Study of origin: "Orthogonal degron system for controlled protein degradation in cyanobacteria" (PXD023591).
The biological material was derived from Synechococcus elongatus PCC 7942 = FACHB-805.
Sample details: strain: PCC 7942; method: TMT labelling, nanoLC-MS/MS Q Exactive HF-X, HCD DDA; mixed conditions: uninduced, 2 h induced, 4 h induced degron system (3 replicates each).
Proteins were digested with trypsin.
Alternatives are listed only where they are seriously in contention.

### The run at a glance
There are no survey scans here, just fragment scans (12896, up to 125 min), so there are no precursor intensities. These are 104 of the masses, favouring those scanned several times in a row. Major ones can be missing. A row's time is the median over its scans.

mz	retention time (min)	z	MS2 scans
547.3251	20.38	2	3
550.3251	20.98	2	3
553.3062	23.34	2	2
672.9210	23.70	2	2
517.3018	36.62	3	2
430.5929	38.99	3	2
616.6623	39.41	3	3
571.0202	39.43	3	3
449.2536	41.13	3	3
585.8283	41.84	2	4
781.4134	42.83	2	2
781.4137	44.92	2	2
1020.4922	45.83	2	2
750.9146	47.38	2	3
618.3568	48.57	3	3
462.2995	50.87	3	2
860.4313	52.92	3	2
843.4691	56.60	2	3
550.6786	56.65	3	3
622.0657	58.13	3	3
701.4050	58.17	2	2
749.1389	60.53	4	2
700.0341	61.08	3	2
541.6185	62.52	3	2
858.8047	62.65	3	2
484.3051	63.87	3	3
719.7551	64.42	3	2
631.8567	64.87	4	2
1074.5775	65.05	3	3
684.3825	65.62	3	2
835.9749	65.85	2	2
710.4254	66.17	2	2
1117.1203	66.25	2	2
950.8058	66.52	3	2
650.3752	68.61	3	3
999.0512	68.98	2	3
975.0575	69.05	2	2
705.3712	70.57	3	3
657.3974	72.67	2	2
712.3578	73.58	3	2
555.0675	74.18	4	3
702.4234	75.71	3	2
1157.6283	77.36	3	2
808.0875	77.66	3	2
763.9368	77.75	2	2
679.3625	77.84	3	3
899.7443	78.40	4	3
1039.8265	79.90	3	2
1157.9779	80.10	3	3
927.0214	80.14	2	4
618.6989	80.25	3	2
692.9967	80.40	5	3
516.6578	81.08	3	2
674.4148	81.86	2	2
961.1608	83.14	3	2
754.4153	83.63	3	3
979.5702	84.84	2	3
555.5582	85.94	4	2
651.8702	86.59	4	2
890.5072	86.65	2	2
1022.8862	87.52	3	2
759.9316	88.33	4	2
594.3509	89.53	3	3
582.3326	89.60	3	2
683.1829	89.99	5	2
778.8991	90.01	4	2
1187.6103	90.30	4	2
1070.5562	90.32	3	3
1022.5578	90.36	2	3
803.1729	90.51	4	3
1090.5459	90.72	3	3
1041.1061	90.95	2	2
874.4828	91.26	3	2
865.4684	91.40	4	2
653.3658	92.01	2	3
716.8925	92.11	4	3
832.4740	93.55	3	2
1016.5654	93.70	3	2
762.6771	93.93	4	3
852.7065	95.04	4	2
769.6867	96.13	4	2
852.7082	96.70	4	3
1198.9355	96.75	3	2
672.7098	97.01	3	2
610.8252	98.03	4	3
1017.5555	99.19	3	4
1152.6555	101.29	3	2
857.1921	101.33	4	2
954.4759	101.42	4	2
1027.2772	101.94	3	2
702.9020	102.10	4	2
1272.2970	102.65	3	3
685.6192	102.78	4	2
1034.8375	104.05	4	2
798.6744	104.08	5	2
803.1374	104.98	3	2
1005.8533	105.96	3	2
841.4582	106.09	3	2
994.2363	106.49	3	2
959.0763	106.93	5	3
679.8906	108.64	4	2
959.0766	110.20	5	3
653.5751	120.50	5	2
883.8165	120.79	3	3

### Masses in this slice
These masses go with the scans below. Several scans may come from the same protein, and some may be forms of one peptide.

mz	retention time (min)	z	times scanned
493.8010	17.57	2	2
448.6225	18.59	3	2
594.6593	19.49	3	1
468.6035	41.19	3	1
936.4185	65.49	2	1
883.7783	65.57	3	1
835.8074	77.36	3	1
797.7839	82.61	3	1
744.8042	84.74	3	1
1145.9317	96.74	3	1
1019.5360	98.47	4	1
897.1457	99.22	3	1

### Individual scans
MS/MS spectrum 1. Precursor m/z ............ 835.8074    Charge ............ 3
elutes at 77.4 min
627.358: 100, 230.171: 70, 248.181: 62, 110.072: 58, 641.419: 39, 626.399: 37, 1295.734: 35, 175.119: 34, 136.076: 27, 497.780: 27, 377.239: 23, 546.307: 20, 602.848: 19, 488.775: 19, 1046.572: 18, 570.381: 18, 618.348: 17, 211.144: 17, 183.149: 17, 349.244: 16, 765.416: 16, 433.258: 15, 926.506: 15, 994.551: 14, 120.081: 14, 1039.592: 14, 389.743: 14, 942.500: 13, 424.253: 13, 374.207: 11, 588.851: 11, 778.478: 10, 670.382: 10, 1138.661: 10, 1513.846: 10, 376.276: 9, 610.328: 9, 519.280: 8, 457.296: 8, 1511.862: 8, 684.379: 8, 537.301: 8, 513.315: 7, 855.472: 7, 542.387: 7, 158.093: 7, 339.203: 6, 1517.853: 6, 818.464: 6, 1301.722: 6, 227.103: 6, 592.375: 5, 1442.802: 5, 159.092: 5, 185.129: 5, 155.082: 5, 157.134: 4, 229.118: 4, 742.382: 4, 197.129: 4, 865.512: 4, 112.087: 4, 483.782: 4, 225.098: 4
Candidate sequences:
  [+229.1629]-GLGIAHSEPLYVIAIDPIQNR - 0.99
Fragment matches:
627.358: 100 (y5), 230.171: 70 (intact tag), 248.181: 62 (?), 110.072: 58 (immonium H), 641.419: 39 (b5), 626.399: 37 (?), 1295.734: 35 (?), 175.119: 34 (y1), 136.076: 27 (immonium Y), 497.780: 27 (b8(2+)), 377.239: 23 (?), 546.307: 20 (b9(2+)), 602.848: 19 (b10(2+)), 488.775: 19 (b8-H2O(2+)), 1046.572: 18 (?), 570.381: 18 (b4), 618.348: 17 (?), 211.144: 17 (internal PL), 183.149: 17 (internal PL-CO), 349.244: 16 (?), 765.416: 16 (?), 433.258: 15 (b7(2+)), 926.506: 15 (y8), 994.551: 14 (b8), 120.081: 14 (?), 1039.592: 14 (y9), 389.743: 14 (b6(2+)), 942.500: 13 (?), 424.253: 13 (b7-H2O(2+)), 374.207: 11 (internal PLY), 588.851: 11 (?), 778.478: 10 (b6), 670.382: 10 (?), 1138.661: 10 (y10), 1513.846: 10 (?), 376.276: 9 (?), 610.328: 9 (y5-NH3), 519.280: 8 (?), 457.296: 8 (b3), 1511.862: 8 (y13), 684.379: 8 (b11(2+)), 537.301: 8 (b9-H2O(2+)), 513.315: 7 (?), 855.472: 7 (y7), 542.387: 7 (a4), 158.093: 7 (y1-NH3), 339.203: 6 (internal PIQ), 1517.853: 6 (?), 818.464: 6 (?), 1301.722: 6 (y11), 227.103: 6 (internal EP), 592.375: 5 (?), 1442.802: 5 (?), 159.092: 5 (?), 185.129: 5 (internal IA), 155.082: 5 (?), 157.134: 4 (internal IA-CO), 229.118: 4 (internal ID), 742.382: 4 (y6), 197.129: 4 (?), 865.512: 4 (b7), 112.087: 4 (immonium R-NH3), 483.782: 4 (?), 225.098: 4 (internal HS)
Another precursor seems to contribute: [+229.1629]-FPTTAAIDIPAGLR, charge 2, m/z 836.49; its peaks: y5 513.32, y6 626.40, b6 818.46, b8 1046.57, y13 1295.73

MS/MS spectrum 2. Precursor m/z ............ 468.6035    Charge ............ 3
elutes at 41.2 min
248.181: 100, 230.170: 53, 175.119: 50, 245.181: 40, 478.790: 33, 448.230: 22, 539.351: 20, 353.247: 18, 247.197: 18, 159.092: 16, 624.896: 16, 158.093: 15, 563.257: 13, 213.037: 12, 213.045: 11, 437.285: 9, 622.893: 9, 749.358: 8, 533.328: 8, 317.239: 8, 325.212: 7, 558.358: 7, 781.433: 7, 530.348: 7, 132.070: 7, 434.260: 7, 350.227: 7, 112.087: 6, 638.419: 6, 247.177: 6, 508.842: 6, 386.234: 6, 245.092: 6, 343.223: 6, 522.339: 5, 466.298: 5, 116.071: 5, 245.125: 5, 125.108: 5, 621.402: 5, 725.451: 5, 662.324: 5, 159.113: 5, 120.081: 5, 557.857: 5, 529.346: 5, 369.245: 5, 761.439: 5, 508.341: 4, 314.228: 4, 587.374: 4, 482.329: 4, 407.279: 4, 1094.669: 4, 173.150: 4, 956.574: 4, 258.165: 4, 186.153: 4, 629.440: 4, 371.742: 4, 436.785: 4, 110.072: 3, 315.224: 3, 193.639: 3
Candidate sequences:
  [+229.1629]-RLGVSVDWSR - 0.99
Fragment matches:
248.181: 100 (?), 230.170: 53 (intact tag), 175.119: 50 (y1), 245.181: 40 (?), 478.790: 33 (b7(2+)), 448.230: 22 (y3), 539.351: 20 (b3-NH3), 353.247: 18 (?), 247.197: 18 (?), 159.092: 16 (immonium W), 624.896: 16 (?), 158.093: 15 (y1-NH3), 563.257: 13 (y4), 213.037: 12 (?), 213.045: 11 (?), 437.285: 9 (?), 622.893: 9 (?), 749.358: 8 (y6), 533.328: 8 (?), 317.239: 8 (?), 325.212: 7 (?), 558.358: 7 (?), 781.433: 7 (?), 530.348: 7 (?), 132.070: 7 (?), 434.260: 7 (?), 350.227: 7 (?), 112.087: 6 (immonium R-NH3), 638.419: 6 (b4-NH3), 247.177: 6 (?), 508.842: 6 (?), 386.234: 6 (?), 245.092: 6 (?), 343.223: 6 (?), 522.339: 5 (?), 466.298: 5 (?), 116.071: 5 (?), 245.125: 5 (y2-NH3), 125.108: 5 (?), 621.402: 5 (?), 725.451: 5 (b5-NH3), 662.324: 5 (y5), 159.113: 5 (?), 120.081: 5 (?), 557.857: 5 (?), 529.346: 5 (?), 369.245: 5 (?), 761.439: 5 (?), 508.341: 4 (?), 314.228: 4 (?), 587.374: 4 (?), 482.329: 4 (b2-NH3), 407.279: 4 (?), 1094.669: 4 (?), 173.150: 4 (?), 956.574: 4 (b7), 258.165: 4 (?), 186.153: 4 (?), 629.440: 4 (?), 371.742: 4 (b5(2+)), 436.785: 4 (?), 110.072: 3 (?), 315.224: 3 (?), 193.639: 3 (b1(2+))

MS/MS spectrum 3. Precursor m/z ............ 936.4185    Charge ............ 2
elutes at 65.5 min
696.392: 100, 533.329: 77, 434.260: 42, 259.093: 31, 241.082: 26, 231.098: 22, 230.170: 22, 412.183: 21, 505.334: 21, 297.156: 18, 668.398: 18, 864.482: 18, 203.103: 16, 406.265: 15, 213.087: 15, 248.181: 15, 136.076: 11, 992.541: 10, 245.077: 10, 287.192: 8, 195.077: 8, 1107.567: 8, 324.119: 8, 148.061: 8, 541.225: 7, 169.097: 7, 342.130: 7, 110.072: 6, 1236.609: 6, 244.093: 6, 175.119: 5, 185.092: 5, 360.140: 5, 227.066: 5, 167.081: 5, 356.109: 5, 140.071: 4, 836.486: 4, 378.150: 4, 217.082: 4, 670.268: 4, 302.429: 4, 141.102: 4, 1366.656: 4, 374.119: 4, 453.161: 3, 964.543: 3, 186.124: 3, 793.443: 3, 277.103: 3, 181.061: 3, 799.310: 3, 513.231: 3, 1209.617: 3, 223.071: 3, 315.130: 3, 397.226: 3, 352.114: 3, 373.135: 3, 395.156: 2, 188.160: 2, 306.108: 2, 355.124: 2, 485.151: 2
Candidate sequences:
  [+229.1629]-GFVYPAQDEEETEE - 0.99
Fragment matches:
696.392: 100 (b4), 533.329: 77 (b3), 434.260: 42 (b2), 259.093: 31 (y2-H2O), 241.082: 26 (?), 231.098: 22 (internal ET), 230.170: 22 (intact tag), 412.183: 21 (internal PAQD), 505.334: 21 (a3), 297.156: 18 (internal PAQ), 668.398: 18 (a4), 864.482: 18 (b6), 203.103: 16 (internal ET-CO), 406.265: 15 (a2), 213.087: 15 (internal ET-H2O), 248.181: 15 (?), 136.076: 11 (immonium Y), 992.541: 10 (b7), 245.077: 10 (internal DE), 287.192: 8 (b1), 195.077: 8 (?), 1107.567: 8 (b8), 324.119: 8 (?), 148.061: 8 (y1), 541.225: 7 (internal PAQDE), 169.097: 7 (internal PA), 342.130: 7 (?), 110.072: 6 (?), 1236.609: 6 (b9), 244.093: 6 (internal QD), 175.119: 5 (?), 185.092: 5 (?), 360.140: 5 (y3-H2O), 227.066: 5 (internal DE-H2O), 167.081: 5 (?), 356.109: 5 (internal DEE-H2O), 140.071: 4 (?), 836.486: 4 (a6), 378.150: 4 (y3), 217.082: 4 (internal DE-CO), 670.268: 4 (internal PAQDEE), 302.429: 4 (?), 141.102: 4 (internal PA-CO), 1366.656: 4 (?), 374.119: 4 (internal DEE), 453.161: 3 (?), 964.543: 3 (a7), 186.124: 3 (?), 793.443: 3 (b5), 277.103: 3 (y2), 181.061: 3 (?), 799.310: 3 (?), 513.231: 3 (?), 1209.617: 3 (?), 223.071: 3 (?), 315.130: 3 (internal AQD), 397.226: 3 (?), 352.114: 3 (?), 373.135: 3 (internal QDE), 395.156: 2 (?), 188.160: 2 (?), 306.108: 2 (?), 355.124: 2 (internal QDE-H2O), 485.151: 2 (?)

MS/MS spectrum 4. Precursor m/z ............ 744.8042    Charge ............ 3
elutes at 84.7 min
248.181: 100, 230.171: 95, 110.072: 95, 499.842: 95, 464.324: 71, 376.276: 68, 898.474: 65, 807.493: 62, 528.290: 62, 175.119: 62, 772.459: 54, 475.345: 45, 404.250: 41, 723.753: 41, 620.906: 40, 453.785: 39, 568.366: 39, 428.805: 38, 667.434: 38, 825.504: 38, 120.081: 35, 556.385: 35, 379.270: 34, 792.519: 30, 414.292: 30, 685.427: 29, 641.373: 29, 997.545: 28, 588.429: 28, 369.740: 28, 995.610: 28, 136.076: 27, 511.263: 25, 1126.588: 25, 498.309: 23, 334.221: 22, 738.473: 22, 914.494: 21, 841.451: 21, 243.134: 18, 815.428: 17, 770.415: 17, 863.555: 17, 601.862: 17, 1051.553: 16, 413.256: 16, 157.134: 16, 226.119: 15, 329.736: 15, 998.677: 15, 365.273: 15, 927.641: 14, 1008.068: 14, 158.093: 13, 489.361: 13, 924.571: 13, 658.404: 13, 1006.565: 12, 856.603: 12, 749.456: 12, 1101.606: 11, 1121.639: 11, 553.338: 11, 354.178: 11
Candidate sequences:
  [+229.1629]-K[+229.1629]AVVAALEEAGFLVK[+229.1629] - 0.99
Fragment matches:
248.181: 100 (?), 230.171: 95 (intact tag), 110.072: 95 (?), 499.842: 95 (b6(2+)), 464.324: 71 (b5(2+)), 376.276: 68 (y1), 898.474: 65 (?), 807.493: 62 (?), 528.290: 62 (?), 175.119: 62 (?), 772.459: 54 (?), 475.345: 45 (y2), 404.250: 41 (?), 723.753: 41 (?), 620.906: 40 (b8(2+)), 453.785: 39 (?), 568.366: 39 (?), 428.805: 38 (b4(2+)), 667.434: 38 (?), 825.504: 38 (?), 120.081: 35 (immonium F), 556.385: 35 (b7(2+)), 379.270: 34 (b3(2+)), 792.519: 30 (y5), 414.292: 30 (?), 685.427: 29 (b9(2+)), 641.373: 29 (?), 997.545: 28 (?), 588.429: 28 (y3), 369.740: 28 (?), 995.610: 28 (?), 136.076: 27 (?), 511.263: 25 (?), 1126.588: 25 (?), 498.309: 23 (?), 334.221: 22 (?), 738.473: 22 (?), 914.494: 21 (?), 841.451: 21 (?), 243.134: 18 (?), 815.428: 17 (?), 770.415: 17 (?), 863.555: 17 (y6), 601.862: 17 (?), 1051.553: 16 (?), 413.256: 16 (?), 157.134: 16 (?), 226.119: 15 (?), 329.736: 15 (b2(2+)), 998.677: 15 (b6), 365.273: 15 (?), 927.641: 14 (b5), 1008.068: 14 (?), 158.093: 13 (?), 489.361: 13 (?), 924.571: 13 (?), 658.404: 13 (?), 1006.565: 12 (?), 856.603: 12 (b4), 749.456: 12 (b11(2+)), 1101.606: 11 (?), 1121.639: 11 (y8), 553.338: 11 (?), 354.178: 11 (?)
Another precursor seems to contribute: [+229.1629]-ALPGVASVAIEVGAEIPQQR, charge 3, m/z 745.43; its peaks: y1 175.12, b2 414.29, y4 528.29, b4 568.37, y5 641.37, b5 667.43, b6 738.47, y6 770.42, b7 825.50, y7 841.45, y8 898.47, b8 924.57, b9 995.61, y9 997.55, y10 1126.59

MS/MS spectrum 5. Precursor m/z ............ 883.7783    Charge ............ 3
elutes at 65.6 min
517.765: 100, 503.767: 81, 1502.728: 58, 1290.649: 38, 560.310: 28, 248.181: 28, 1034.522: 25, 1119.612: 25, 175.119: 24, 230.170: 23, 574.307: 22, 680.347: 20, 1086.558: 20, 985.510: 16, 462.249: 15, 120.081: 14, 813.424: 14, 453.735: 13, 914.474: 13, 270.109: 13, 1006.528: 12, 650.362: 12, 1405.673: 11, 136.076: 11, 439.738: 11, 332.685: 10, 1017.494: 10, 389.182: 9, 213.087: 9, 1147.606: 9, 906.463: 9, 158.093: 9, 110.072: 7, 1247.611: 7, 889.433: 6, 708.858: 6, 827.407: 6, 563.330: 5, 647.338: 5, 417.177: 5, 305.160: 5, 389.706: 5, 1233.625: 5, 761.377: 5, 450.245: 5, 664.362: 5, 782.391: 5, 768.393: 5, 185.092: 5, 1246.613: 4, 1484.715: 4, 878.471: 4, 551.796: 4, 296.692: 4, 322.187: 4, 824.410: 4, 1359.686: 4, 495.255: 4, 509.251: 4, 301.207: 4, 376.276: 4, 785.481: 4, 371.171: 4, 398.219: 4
Candidate sequences:
  [+229.1629]-YRDNQQIPDGFTATYSLQFR - 0.99
Fragment matches:
517.765: 100 (b6(2+)), 503.767: 81 (?), 1502.728: 58 (y13), 1290.649: 38 (y11), 560.310: 28 (?), 248.181: 28 (?), 1034.522: 25 (b6), 1119.612: 25 (a7), 175.119: 24 (y1), 230.170: 23 (intact tag), 574.307: 22 (b7(2+)), 680.347: 20 (b9(2+)), 1086.558: 20 (y9), 985.510: 16 (y8), 462.249: 15 (?), 120.081: 14 (immonium F), 813.424: 14 (y6), 453.735: 13 (b5(2+)), 914.474: 13 (y7), 270.109: 13 (internal PDG), 1006.528: 12 (a6), 650.362: 12 (y5), 1405.673: 11 (y12), 136.076: 11 (immonium Y), 439.738: 11 (?), 332.685: 10 (b3(2+)), 1017.494: 10 (b6-NH3), 389.182: 9 (?), 213.087: 9 (internal PD), 1147.606: 9 (b7), 906.463: 9 (b5), 158.093: 9 (y1-NH3), 110.072: 7 (?), 1247.611: 7 (?), 889.433: 6 (b5-NH3), 708.858: 6 (b10(2+)), 827.407: 6 (?), 563.330: 5 (y4), 647.338: 5 (b3-NH3), 417.177: 5 (internal PDGF), 305.160: 5 (y2-NH3), 389.706: 5 (b4(2+)), 1233.625: 5 (y10), 761.377: 5 (b4-NH3), 450.245: 5 (y3), 664.362: 5 (b3), 782.391: 5 (b11(2+)), 768.393: 5 (?), 185.092: 5 (internal PD-CO), 1246.613: 4 (?), 1484.715: 4 (y13-H2O), 878.471: 4 (a5), 551.796: 4 (?), 296.692: 4 (?), 322.187: 4 (y2), 824.410: 4 (b12-NH3(2+)), 1359.686: 4 (b9), 495.255: 4 (?), 509.251: 4 (b6-NH3(2+)), 301.207: 4 (?), 376.276: 4 (?), 785.481: 4 (?), 371.171: 4 (?), 398.219: 4 (?)

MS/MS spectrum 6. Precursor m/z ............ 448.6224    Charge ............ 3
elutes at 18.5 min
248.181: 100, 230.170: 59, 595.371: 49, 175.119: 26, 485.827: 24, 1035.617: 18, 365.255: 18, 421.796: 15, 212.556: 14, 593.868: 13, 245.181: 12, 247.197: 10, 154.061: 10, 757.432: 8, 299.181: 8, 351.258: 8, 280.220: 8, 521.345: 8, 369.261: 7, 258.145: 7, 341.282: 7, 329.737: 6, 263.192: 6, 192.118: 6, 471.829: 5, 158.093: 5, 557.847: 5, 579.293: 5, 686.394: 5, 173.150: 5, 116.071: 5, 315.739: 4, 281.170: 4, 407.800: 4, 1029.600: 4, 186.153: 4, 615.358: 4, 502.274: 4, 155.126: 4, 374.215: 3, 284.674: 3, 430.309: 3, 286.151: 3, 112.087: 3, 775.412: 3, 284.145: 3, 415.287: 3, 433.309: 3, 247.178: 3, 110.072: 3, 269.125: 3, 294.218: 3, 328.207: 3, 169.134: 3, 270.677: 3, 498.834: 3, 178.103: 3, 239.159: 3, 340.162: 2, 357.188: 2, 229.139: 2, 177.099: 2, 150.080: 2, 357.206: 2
Candidate sequences:
  [+229.1629]-K[+229.1629]AALQAQR - 0.99
Fragment matches:
248.181: 100 (?), 230.170: 59 (intact tag), 595.371: 49 (?), 175.119: 26 (y1), 485.827: 24 (b5(2+)), 1035.617: 18 (?), 365.255: 18 (b3(2+)), 421.796: 15 (b4(2+)), 212.556: 14 (?), 593.868: 13 (?), 245.181: 12 (?), 247.197: 10 (?), 154.061: 10 (?), 757.432: 8 (y7), 299.181: 8 (?), 351.258: 8 (?), 280.220: 8 (?), 521.345: 8 (b6(2+)), 369.261: 7 (?), 258.145: 7 (?), 341.282: 7 (?), 329.737: 6 (b2(2+)), 263.192: 6 (?), 192.118: 6 (?), 471.829: 5 (?), 158.093: 5 (y1-NH3), 557.847: 5 (?), 579.293: 5 (?), 686.394: 5 (y6), 173.150: 5 (?), 116.071: 5 (?), 315.739: 4 (?), 281.170: 4 (?), 407.800: 4 (?), 1029.600: 4 (?), 186.153: 4 (?), 615.358: 4 (y5), 502.274: 4 (y4), 155.126: 4 (?), 374.215: 3 (y3), 284.674: 3 (?), 430.309: 3 (?), 286.151: 3 (y2-NH3), 112.087: 3 (immonium R-NH3), 775.412: 3 (?), 284.145: 3 (?), 415.287: 3 (?), 433.309: 3 (?), 247.178: 3 (?), 110.072: 3 (?), 269.125: 3 (?), 294.218: 3 (b1(2+)), 328.207: 3 (?), 169.134: 3 (?), 270.677: 3 (?), 498.834: 3 (?), 178.103: 3 (?), 239.159: 3 (?), 340.162: 2 (?), 357.188: 2 (y3-NH3), 229.139: 2 (?), 177.099: 2 (?), 150.080: 2 (?), 357.206: 2 (?)

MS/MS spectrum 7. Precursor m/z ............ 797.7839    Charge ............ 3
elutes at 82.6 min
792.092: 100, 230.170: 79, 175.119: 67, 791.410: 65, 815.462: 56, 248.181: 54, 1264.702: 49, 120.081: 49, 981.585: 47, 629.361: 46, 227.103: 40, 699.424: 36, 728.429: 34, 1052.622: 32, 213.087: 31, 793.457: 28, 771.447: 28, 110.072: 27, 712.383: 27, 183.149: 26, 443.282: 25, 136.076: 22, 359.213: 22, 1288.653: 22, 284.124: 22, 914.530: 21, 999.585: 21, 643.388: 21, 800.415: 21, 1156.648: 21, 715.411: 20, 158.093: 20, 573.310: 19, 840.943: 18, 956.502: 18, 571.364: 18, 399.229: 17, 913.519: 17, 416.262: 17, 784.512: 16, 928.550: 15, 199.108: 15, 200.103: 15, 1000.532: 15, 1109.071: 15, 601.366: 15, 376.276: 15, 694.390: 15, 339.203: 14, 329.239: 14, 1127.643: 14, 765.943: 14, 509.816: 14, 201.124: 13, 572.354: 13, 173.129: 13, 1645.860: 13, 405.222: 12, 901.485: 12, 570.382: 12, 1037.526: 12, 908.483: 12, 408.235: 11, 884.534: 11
Candidate sequences:
  [+229.1629]-VNWVSIAQPDAPIQAAVQVR - 0.99
Fragment matches:
792.092: 100 (?), 230.170: 79 (intact tag), 175.119: 67 (y1), 791.410: 65 (?), 815.462: 56 (b5), 248.181: 54 (?), 1264.702: 49 (y12), 120.081: 49 (?), 981.585: 47 (y9), 629.361: 46 (b3), 227.103: 40 (?), 699.424: 36 (?), 728.429: 34 (b4), 1052.622: 32 (y10), 213.087: 31 (?), 793.457: 28 (?), 771.447: 28 (y7), 110.072: 27 (?), 712.383: 27 (?), 183.149: 26 (?), 443.282: 25 (b2), 136.076: 22 (?), 359.213: 22 (?), 1288.653: 22 (?), 284.124: 22 (internal PDA), 914.530: 21 (?), 999.585: 21 (b7), 643.388: 21 (y6), 800.415: 21 (?), 1156.648: 21 (?), 715.411: 20 (?), 158.093: 20 (y1-NH3), 573.310: 19 (?), 840.943: 18 (?), 956.502: 18 (?), 571.364: 18 (?), 399.229: 17 (?), 913.519: 17 (?), 416.262: 17 (?), 784.512: 16 (?), 928.550: 15 (b6), 199.108: 15 (?), 200.103: 15 (?), 1000.532: 15 (?), 1109.071: 15 (?), 601.366: 15 (a3), 376.276: 15 (?), 694.390: 15 (?), 339.203: 14 (internal PIQ), 329.239: 14 (b1), 1127.643: 14 (b8), 765.943: 14 (?), 509.816: 14 (?), 201.124: 13 (?), 572.354: 13 (y5), 173.129: 13 (?), 1645.860: 13 (?), 405.222: 12 (?), 901.485: 12 (?), 570.382: 12 (?), 1037.526: 12 (?), 908.483: 12 (?), 408.235: 11 (?), 884.534: 11 (y8)

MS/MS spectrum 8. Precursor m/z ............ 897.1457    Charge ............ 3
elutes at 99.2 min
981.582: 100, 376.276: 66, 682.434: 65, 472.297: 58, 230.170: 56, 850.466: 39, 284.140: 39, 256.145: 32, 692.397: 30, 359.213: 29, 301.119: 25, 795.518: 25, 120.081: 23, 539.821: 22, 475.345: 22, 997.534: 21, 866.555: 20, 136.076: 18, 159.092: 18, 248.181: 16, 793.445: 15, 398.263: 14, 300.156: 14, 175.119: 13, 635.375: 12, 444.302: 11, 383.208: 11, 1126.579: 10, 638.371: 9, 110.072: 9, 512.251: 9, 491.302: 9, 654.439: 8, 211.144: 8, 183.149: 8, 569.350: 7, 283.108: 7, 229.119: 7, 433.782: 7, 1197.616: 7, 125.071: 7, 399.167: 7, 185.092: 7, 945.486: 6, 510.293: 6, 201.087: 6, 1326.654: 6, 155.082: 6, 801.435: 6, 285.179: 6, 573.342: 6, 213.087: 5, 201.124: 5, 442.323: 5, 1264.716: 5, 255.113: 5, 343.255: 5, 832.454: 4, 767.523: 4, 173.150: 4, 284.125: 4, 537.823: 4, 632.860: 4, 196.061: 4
Candidate sequences:
  [+229.1629]-EIPIIADPWVEAEFGTGC[+57.0215]VK[+229.1629] - 0.99
Fragment matches:
981.582: 100 (b7), 376.276: 66 (y1), 682.434: 65 (b4), 472.297: 58 (b2), 230.170: 56 (intact tag), 850.466: 39 (y6), 284.140: 39 (internal PW), 256.145: 32 (internal PW-CO), 692.397: 30 (y4), 359.213: 29 (b1), 301.119: 25 (?), 795.518: 25 (b5), 120.081: 23 (immonium F), 539.821: 22 (?), 475.345: 22 (y2), 997.534: 21 (y7), 866.555: 20 (b6), 136.076: 18 (?), 159.092: 18 (immonium W), 248.181: 16 (?), 793.445: 15 (y5), 398.263: 14 (?), 300.156: 14 (internal IAD), 175.119: 13 (?), 635.375: 12 (y3), 444.302: 11 (a2), 383.208: 11 (internal PWV), 1126.579: 10 (y8), 638.371: 9 (?), 110.072: 9 (?), 512.251: 9 (internal PWVE), 491.302: 9 (?), 654.439: 8 (a4), 211.144: 8 (internal IP), 183.149: 8 (internal IP-CO), 569.350: 7 (b3), 283.108: 7 (?), 229.119: 7 (internal VE), 433.782: 7 (?), 1197.616: 7 (y9), 125.071: 7 (?), 399.167: 7 (internal DPW), 185.092: 7 (internal DP-CO), 945.486: 6 (?), 510.293: 6 (internal PIIAD), 201.087: 6 (internal EA), 1326.654: 6 (y10), 155.082: 6 (?), 801.435: 6 (?), 285.179: 6 (?), 573.342: 6 (?), 213.087: 5 (internal DP), 201.124: 5 (internal VE-CO), 442.323: 5 (?), 1264.716: 5 (b9), 255.113: 5 (?), 343.255: 5 (?), 832.454: 4 (y6-H2O), 767.523: 4 (a5), 173.150: 4 (?), 284.125: 4 (internal ADP), 537.823: 4 (?), 632.860: 4 (?), 196.061: 4 (?)

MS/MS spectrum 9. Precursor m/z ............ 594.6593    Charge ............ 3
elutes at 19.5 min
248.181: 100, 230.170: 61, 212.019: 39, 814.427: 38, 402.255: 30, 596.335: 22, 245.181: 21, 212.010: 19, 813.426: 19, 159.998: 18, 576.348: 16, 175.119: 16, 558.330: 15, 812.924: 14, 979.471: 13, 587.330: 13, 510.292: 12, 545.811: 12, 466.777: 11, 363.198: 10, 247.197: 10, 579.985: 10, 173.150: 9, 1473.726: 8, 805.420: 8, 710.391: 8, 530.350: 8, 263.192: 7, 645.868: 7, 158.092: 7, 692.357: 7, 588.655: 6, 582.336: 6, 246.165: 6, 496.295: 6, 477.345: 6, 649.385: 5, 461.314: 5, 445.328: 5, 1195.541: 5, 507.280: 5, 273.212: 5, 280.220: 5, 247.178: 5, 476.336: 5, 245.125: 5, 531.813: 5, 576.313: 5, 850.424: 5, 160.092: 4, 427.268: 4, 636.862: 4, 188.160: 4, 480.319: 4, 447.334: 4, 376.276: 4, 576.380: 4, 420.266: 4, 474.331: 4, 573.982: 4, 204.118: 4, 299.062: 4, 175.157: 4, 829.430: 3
Candidate sequences:
  [+229.1629]-K[+229.1629]TDESATVETSR - 0.99
Fragment matches:
248.181: 100 (?), 230.170: 61 (intact tag), 212.019: 39 (?), 814.427: 38 (?), 402.255: 30 (b3(2+)), 596.335: 22 (b7(2+)), 245.181: 21 (?), 212.010: 19 (?), 813.426: 19 (?), 159.998: 18 (?), 576.348: 16 (?), 175.119: 16 (y1), 558.330: 15 (?), 812.924: 14 (?), 979.471: 13 (y9), 587.330: 13 (b7-H2O(2+)), 510.292: 12 (b5(2+)), 545.811: 12 (b6(2+)), 466.777: 11 (b4(2+)), 363.198: 10 (y3), 247.197: 10 (?), 579.985: 10 (?), 173.150: 9 (?), 1473.726: 8 (?), 805.420: 8 (?), 710.391: 8 (b9(2+)), 530.350: 8 (?), 263.192: 7 (?), 645.868: 7 (b8(2+)), 158.092: 7 (y1-NH3), 692.357: 7 (y6), 588.655: 6 (precursor-H2O(3+)), 582.336: 6 (?), 246.165: 6 (?), 496.295: 6 (?), 477.345: 6 (?), 649.385: 5 (?), 461.314: 5 (?), 445.328: 5 (?), 1195.541: 5 (y11), 507.280: 5 (?), 273.212: 5 (?), 280.220: 5 (?), 247.178: 5 (?), 476.336: 5 (?), 245.125: 5 (y2-NH3), 531.813: 5 (?), 576.313: 5 (?), 850.424: 5 (y8), 160.092: 4 (?), 427.268: 4 (?), 636.862: 4 (b8-H2O(2+)), 188.160: 4 (?), 480.319: 4 (?), 447.334: 4 (?), 376.276: 4 (?), 576.380: 4 (?), 420.266: 4 (?), 474.331: 4 (?), 573.982: 4 (?), 204.118: 4 (?), 299.062: 4 (?), 175.157: 4 (?), 829.430: 3 (?)

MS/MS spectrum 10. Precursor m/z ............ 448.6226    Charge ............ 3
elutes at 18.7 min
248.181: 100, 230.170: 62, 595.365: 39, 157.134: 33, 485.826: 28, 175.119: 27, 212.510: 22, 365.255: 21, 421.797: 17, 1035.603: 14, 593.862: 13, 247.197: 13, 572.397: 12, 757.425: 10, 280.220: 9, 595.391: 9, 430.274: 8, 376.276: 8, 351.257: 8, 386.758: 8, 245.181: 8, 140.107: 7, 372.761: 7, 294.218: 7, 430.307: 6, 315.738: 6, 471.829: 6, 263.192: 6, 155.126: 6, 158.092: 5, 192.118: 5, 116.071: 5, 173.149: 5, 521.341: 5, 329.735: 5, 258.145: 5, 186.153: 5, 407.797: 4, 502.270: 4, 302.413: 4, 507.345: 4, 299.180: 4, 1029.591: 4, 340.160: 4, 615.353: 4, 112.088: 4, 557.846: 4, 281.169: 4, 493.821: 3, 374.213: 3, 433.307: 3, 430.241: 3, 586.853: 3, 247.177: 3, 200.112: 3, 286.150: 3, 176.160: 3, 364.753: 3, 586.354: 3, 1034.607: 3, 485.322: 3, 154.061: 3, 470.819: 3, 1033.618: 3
The same precursor as scan 6 and at about the same time. Shared peaks include scan 6's b4(2+), b5(2+), b6(2+), y1, y3, y4, y5 and y7.
Candidate sequences:
  [+229.1629]-K[+229.1629]AALQAQR - 0.99
Fragment matches:
248.181: 100 (?), 230.170: 62 (intact tag), 595.365: 39 (?), 157.134: 33 (?), 485.826: 28 (b5(2+)), 175.119: 27 (y1), 212.510: 22 (?), 365.255: 21 (b3(2+)), 421.797: 17 (b4(2+)), 1035.603: 14 (?), 593.862: 13 (?), 247.197: 13 (?), 572.397: 12 (?), 757.425: 10 (y7), 280.220: 9 (?), 595.391: 9 (?), 430.274: 8 (?), 376.276: 8 (?), 351.257: 8 (?), 386.758: 8 (?), 245.181: 8 (?), 140.107: 7 (?), 372.761: 7 (?), 294.218: 7 (b1(2+)), 430.307: 6 (?), 315.738: 6 (?), 471.829: 6 (?), 263.192: 6 (?), 155.126: 6 (?), 158.092: 5 (y1-NH3), 192.118: 5 (?), 116.071: 5 (?), 173.149: 5 (?), 521.341: 5 (b6(2+)), 329.735: 5 (b2(2+)), 258.145: 5 (?), 186.153: 5 (?), 407.797: 4 (?), 502.270: 4 (y4), 302.413: 4 (?), 507.345: 4 (?), 299.180: 4 (?), 1029.591: 4 (?), 340.160: 4 (?), 615.353: 4 (y5), 112.088: 4 (immonium R-NH3), 557.846: 4 (?), 281.169: 4 (?), 493.821: 3 (?), 374.213: 3 (y3), 433.307: 3 (?), 430.241: 3 (?), 586.853: 3 (?), 247.177: 3 (?), 200.112: 3 (?), 286.150: 3 (y2-NH3), 176.160: 3 (?), 364.753: 3 (?), 586.354: 3 (?), 1034.607: 3 (?), 485.322: 3 (?), 154.061: 3 (?), 470.819: 3 (?), 1033.618: 3 (?)

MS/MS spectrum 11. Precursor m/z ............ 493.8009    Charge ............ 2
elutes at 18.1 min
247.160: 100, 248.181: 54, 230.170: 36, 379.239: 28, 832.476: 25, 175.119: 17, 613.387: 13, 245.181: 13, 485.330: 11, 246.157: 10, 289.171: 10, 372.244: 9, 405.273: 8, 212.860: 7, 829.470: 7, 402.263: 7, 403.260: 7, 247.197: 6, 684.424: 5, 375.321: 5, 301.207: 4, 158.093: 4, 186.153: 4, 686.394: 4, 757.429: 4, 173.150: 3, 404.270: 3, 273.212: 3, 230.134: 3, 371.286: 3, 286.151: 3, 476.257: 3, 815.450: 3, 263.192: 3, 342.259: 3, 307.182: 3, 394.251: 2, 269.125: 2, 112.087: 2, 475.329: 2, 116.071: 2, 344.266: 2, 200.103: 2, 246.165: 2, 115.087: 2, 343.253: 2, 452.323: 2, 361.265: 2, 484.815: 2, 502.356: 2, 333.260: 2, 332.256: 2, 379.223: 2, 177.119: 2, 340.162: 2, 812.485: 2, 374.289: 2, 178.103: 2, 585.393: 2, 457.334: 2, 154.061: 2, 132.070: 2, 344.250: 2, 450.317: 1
Candidate sequences:
  [+229.1629]-AALQAQR - 0.99
Fragment matches:
247.160: 100 (?), 248.181: 54 (?), 230.170: 36 (intact tag), 379.239: 28 (?), 832.476: 25 (?), 175.119: 17 (y1), 613.387: 13 (b4), 245.181: 13 (?), 485.330: 11 (b3), 246.157: 10 (?), 289.171: 10 (?), 372.244: 9 (b2), 405.273: 8 (?), 212.860: 7 (?), 829.470: 7 (?), 402.263: 7 (?), 403.260: 7 (?), 247.197: 6 (?), 684.424: 5 (b5), 375.321: 5 (?), 301.207: 4 (b1), 158.093: 4 (y1-NH3), 186.153: 4 (?), 686.394: 4 (y6), 757.429: 4 (?), 173.150: 3 (?), 404.270: 3 (?), 273.212: 3 (a1), 230.134: 3 (?), 371.286: 3 (?), 286.151: 3 (y2-NH3), 476.257: 3 (?), 815.450: 3 (?), 263.192: 3 (?), 342.259: 3 (?), 307.182: 3 (?), 394.251: 2 (?), 269.125: 2 (?), 112.087: 2 (immonium R-NH3), 475.329: 2 (?), 116.071: 2 (?), 344.266: 2 (?), 200.103: 2 (?), 246.165: 2 (?), 115.087: 2 (?), 343.253: 2 (?), 452.323: 2 (?), 361.265: 2 (?), 484.815: 2 (?), 502.356: 2 (?), 333.260: 2 (?), 332.256: 2 (?), 379.223: 2 (?), 177.119: 2 (?), 340.162: 2 (?), 812.485: 2 (b6), 374.289: 2 (?), 178.103: 2 (?), 585.393: 2 (a4), 457.334: 2 (a3), 154.061: 2 (?), 132.070: 2 (?), 344.250: 2 (a2), 450.317: 1 (?)

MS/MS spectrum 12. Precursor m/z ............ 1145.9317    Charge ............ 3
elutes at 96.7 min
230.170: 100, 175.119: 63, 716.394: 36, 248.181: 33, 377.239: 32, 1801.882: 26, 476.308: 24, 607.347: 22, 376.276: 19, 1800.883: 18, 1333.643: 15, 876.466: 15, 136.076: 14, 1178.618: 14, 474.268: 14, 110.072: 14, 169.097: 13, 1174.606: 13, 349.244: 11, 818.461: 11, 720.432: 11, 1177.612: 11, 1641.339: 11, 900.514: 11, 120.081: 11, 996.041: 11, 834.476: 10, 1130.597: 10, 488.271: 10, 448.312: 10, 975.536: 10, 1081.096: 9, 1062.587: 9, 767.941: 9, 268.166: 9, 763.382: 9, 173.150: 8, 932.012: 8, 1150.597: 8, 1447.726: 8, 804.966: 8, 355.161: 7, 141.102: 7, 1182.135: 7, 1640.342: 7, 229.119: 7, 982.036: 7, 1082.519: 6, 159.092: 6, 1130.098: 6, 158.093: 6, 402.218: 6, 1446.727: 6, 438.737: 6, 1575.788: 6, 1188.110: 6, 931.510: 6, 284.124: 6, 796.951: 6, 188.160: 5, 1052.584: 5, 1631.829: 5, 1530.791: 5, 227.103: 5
Candidate sequences:
  [+229.1629]-FVMLNLDDK[+229.1629]TPEQLGMAATADLELADR - 0.99
Fragment matches:
230.170: 100 (intact tag), 175.119: 63 (y1), 716.394: 36 (y6), 248.181: 33 (?), 377.239: 32 (b1), 1801.882: 26 (y17+i), 476.308: 24 (b2), 607.347: 22 (b3), 376.276: 19 (?), 1800.883: 18 (y17), 1333.643: 15 (y13), 876.466: 15 (?), 136.076: 14 (?), 1178.618: 14 (b8+i), 474.268: 14 (y4), 110.072: 14 (?), 169.097: 13 (?), 1174.606: 13 (?), 349.244: 11 (a1), 818.461: 11 (b10(2+)), 720.432: 11 (b4), 1177.612: 11 (b8), 1641.339: 11 (?), 900.514: 11 (?), 120.081: 11 (immonium F), 996.041: 11 (?), 834.476: 10 (b5), 1130.597: 10 (y19(2+)+i), 488.271: 10 (?), 448.312: 10 (a2), 975.536: 10 (?), 1081.096: 9 (?), 1062.587: 9 (b7), 767.941: 9 (b9(2+)), 268.166: 9 (?), 763.382: 9 (?), 173.150: 8 (?), 932.012: 8 (b12(2+)+i), 1150.597: 8 (?), 1447.726: 8 (y14+i), 804.966: 8 (?), 355.161: 7 (internal PEQ), 141.102: 7 (?), 1182.135: 7 (?), 1640.342: 7 (?), 229.119: 7 (internal LD), 982.036: 7 (?), 1082.519: 6 (?), 159.092: 6 (?), 1130.098: 6 (y19(2+)), 158.093: 6 (y1-NH3), 402.218: 6 (?), 1446.727: 6 (y14), 438.737: 6 (?), 1575.788: 6 (?), 1188.110: 6 (?), 931.510: 6 (b12(2+)), 284.124: 6 (?), 796.951: 6 (?), 188.160: 5 (?), 1052.584: 5 (?), 1631.829: 5 (?), 1530.791: 5 (?), 227.103: 5 (internal PE)

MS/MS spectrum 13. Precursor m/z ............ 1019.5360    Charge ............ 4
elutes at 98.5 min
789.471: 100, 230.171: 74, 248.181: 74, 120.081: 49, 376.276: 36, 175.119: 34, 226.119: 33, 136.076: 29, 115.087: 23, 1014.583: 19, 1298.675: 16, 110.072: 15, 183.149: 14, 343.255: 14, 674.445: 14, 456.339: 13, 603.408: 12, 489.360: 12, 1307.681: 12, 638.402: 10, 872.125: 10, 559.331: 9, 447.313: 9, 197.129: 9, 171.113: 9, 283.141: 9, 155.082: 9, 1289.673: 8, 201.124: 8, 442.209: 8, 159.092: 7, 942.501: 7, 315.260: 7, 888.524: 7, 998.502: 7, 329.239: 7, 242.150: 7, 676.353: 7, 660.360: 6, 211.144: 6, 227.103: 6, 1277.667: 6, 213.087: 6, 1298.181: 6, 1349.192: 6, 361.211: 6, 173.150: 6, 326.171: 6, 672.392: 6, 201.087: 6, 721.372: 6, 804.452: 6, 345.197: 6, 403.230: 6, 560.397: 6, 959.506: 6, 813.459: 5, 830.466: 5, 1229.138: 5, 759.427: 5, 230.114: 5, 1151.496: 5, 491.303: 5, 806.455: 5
Candidate sequences:
  [+229.1629]-ILFADPQFSITPGQAAVWYDGDRLLGGGLIDRVER - 0.90
Fragment matches:
789.471: 100 (b5), 230.171: 74 (intact tag), 248.181: 74 (?), 120.081: 49 (immonium F), 376.276: 36 (?), 175.119: 34 (y1), 226.119: 33 (?), 136.076: 29 (immonium Y), 115.087: 23 (?), 1014.583: 19 (b7), 1298.675: 16 (y24-NH3(2+)), 110.072: 15 (?), 183.149: 14 (?), 343.255: 14 (b1), 674.445: 14 (b4), 456.339: 13 (b2), 603.408: 12 (b3), 489.360: 12 (?), 1307.681: 12 (?), 638.402: 10 (?), 872.125: 10 (?), 559.331: 9 (y4), 447.313: 9 (?), 197.129: 9 (?), 171.113: 9 (?), 283.141: 9 (internal PGQ), 155.082: 9 (?), 1289.673: 8 (?), 201.124: 8 (?), 442.209: 8 (?), 159.092: 7 (immonium W), 942.501: 7 (?), 315.260: 7 (a1), 888.524: 7 (?), 998.502: 7 (?), 329.239: 7 (?), 242.150: 7 (internal AAV), 676.353: 7 (?), 660.360: 6 (?), 211.144: 6 (?), 227.103: 6 (?), 1277.667: 6 (?), 213.087: 6 (?), 1298.181: 6 (y24-H2O(2+)), 1349.192: 6 (y25-NH3(2+)), 361.211: 6 (?), 173.150: 6 (?), 326.171: 6 (?), 672.392: 6 (?), 201.087: 6 (?), 721.372: 6 (?), 804.452: 6 (y15-H2O(2+)), 345.197: 6 (?), 403.230: 6 (y3), 560.397: 6 (?), 959.506: 6 (?), 813.459: 5 (y15(2+)), 830.466: 5 (?), 1229.138: 5 (?), 759.427: 5 (?), 230.114: 5 (?), 1151.496: 5 (?), 491.303: 5 (?), 806.455: 5 (?)

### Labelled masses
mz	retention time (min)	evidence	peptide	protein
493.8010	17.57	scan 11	[+229.1629]-AALQAQR	rpmF
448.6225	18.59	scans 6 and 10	[+229.1629]-K[+229.1629]AALQAQR	rpmF
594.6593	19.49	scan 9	[+229.1629]-K[+229.1629]TDESATVETSR	valS
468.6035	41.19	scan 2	[+229.1629]-RLGVSVDWSR	valS
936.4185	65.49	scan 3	[+229.1629]-GFVYPAQDEEETEE	rpmF
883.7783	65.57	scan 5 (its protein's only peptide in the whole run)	[+229.1629]-YRDNQQIPDGFTATYSLQFR	Outer membrane protein (Q31QL7) (rests on one peptide)
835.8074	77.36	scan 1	[+229.1629]-GLGIAHSEPLYVIAIDPIQNR	mnmA
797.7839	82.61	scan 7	[+229.1629]-VNWVSIAQPDAPIQAAVQVR	mnmA
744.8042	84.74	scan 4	[+229.1629]-K[+229.1629]AVVAALEEAGFLVK[+229.1629]	valS
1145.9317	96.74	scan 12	[+229.1629]-FVMLNLDDK[+229.1629]TPEQLGMAATADLELADR	valS
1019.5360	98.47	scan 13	[+229.1629]-ILFADPQFSITPGQAAVWYDGDRLLGGGLIDRVER	mnmA
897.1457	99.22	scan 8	[+229.1629]-EIPIIADPWVEAEFGTGC[+57.0215]VK[+229.1629]	valS

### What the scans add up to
- Scans 1, 7 and 13: 3 peptides of tRNA-specific 2-thiouridylase MnmA (mnmA, Q31N30). These scans cover residues 240-260, 279-298 and 318-352 of its 357 residues.
- Scans 2, 4, 8, 9 and 12: 5 peptides of Valine--tRNA ligase (valS, Q5N3J4). These scans cover residues 137-146, 258-277, 324-338, 587-598 and 610-636 of its 909 residues.
- Scans 3, 6, 10 and 11: 3 peptides of Large ribosomal subunit protein bL32 (rpmF, Q31PJ2). These scans cover residues 23-30 and 45-58 of its 58 residues.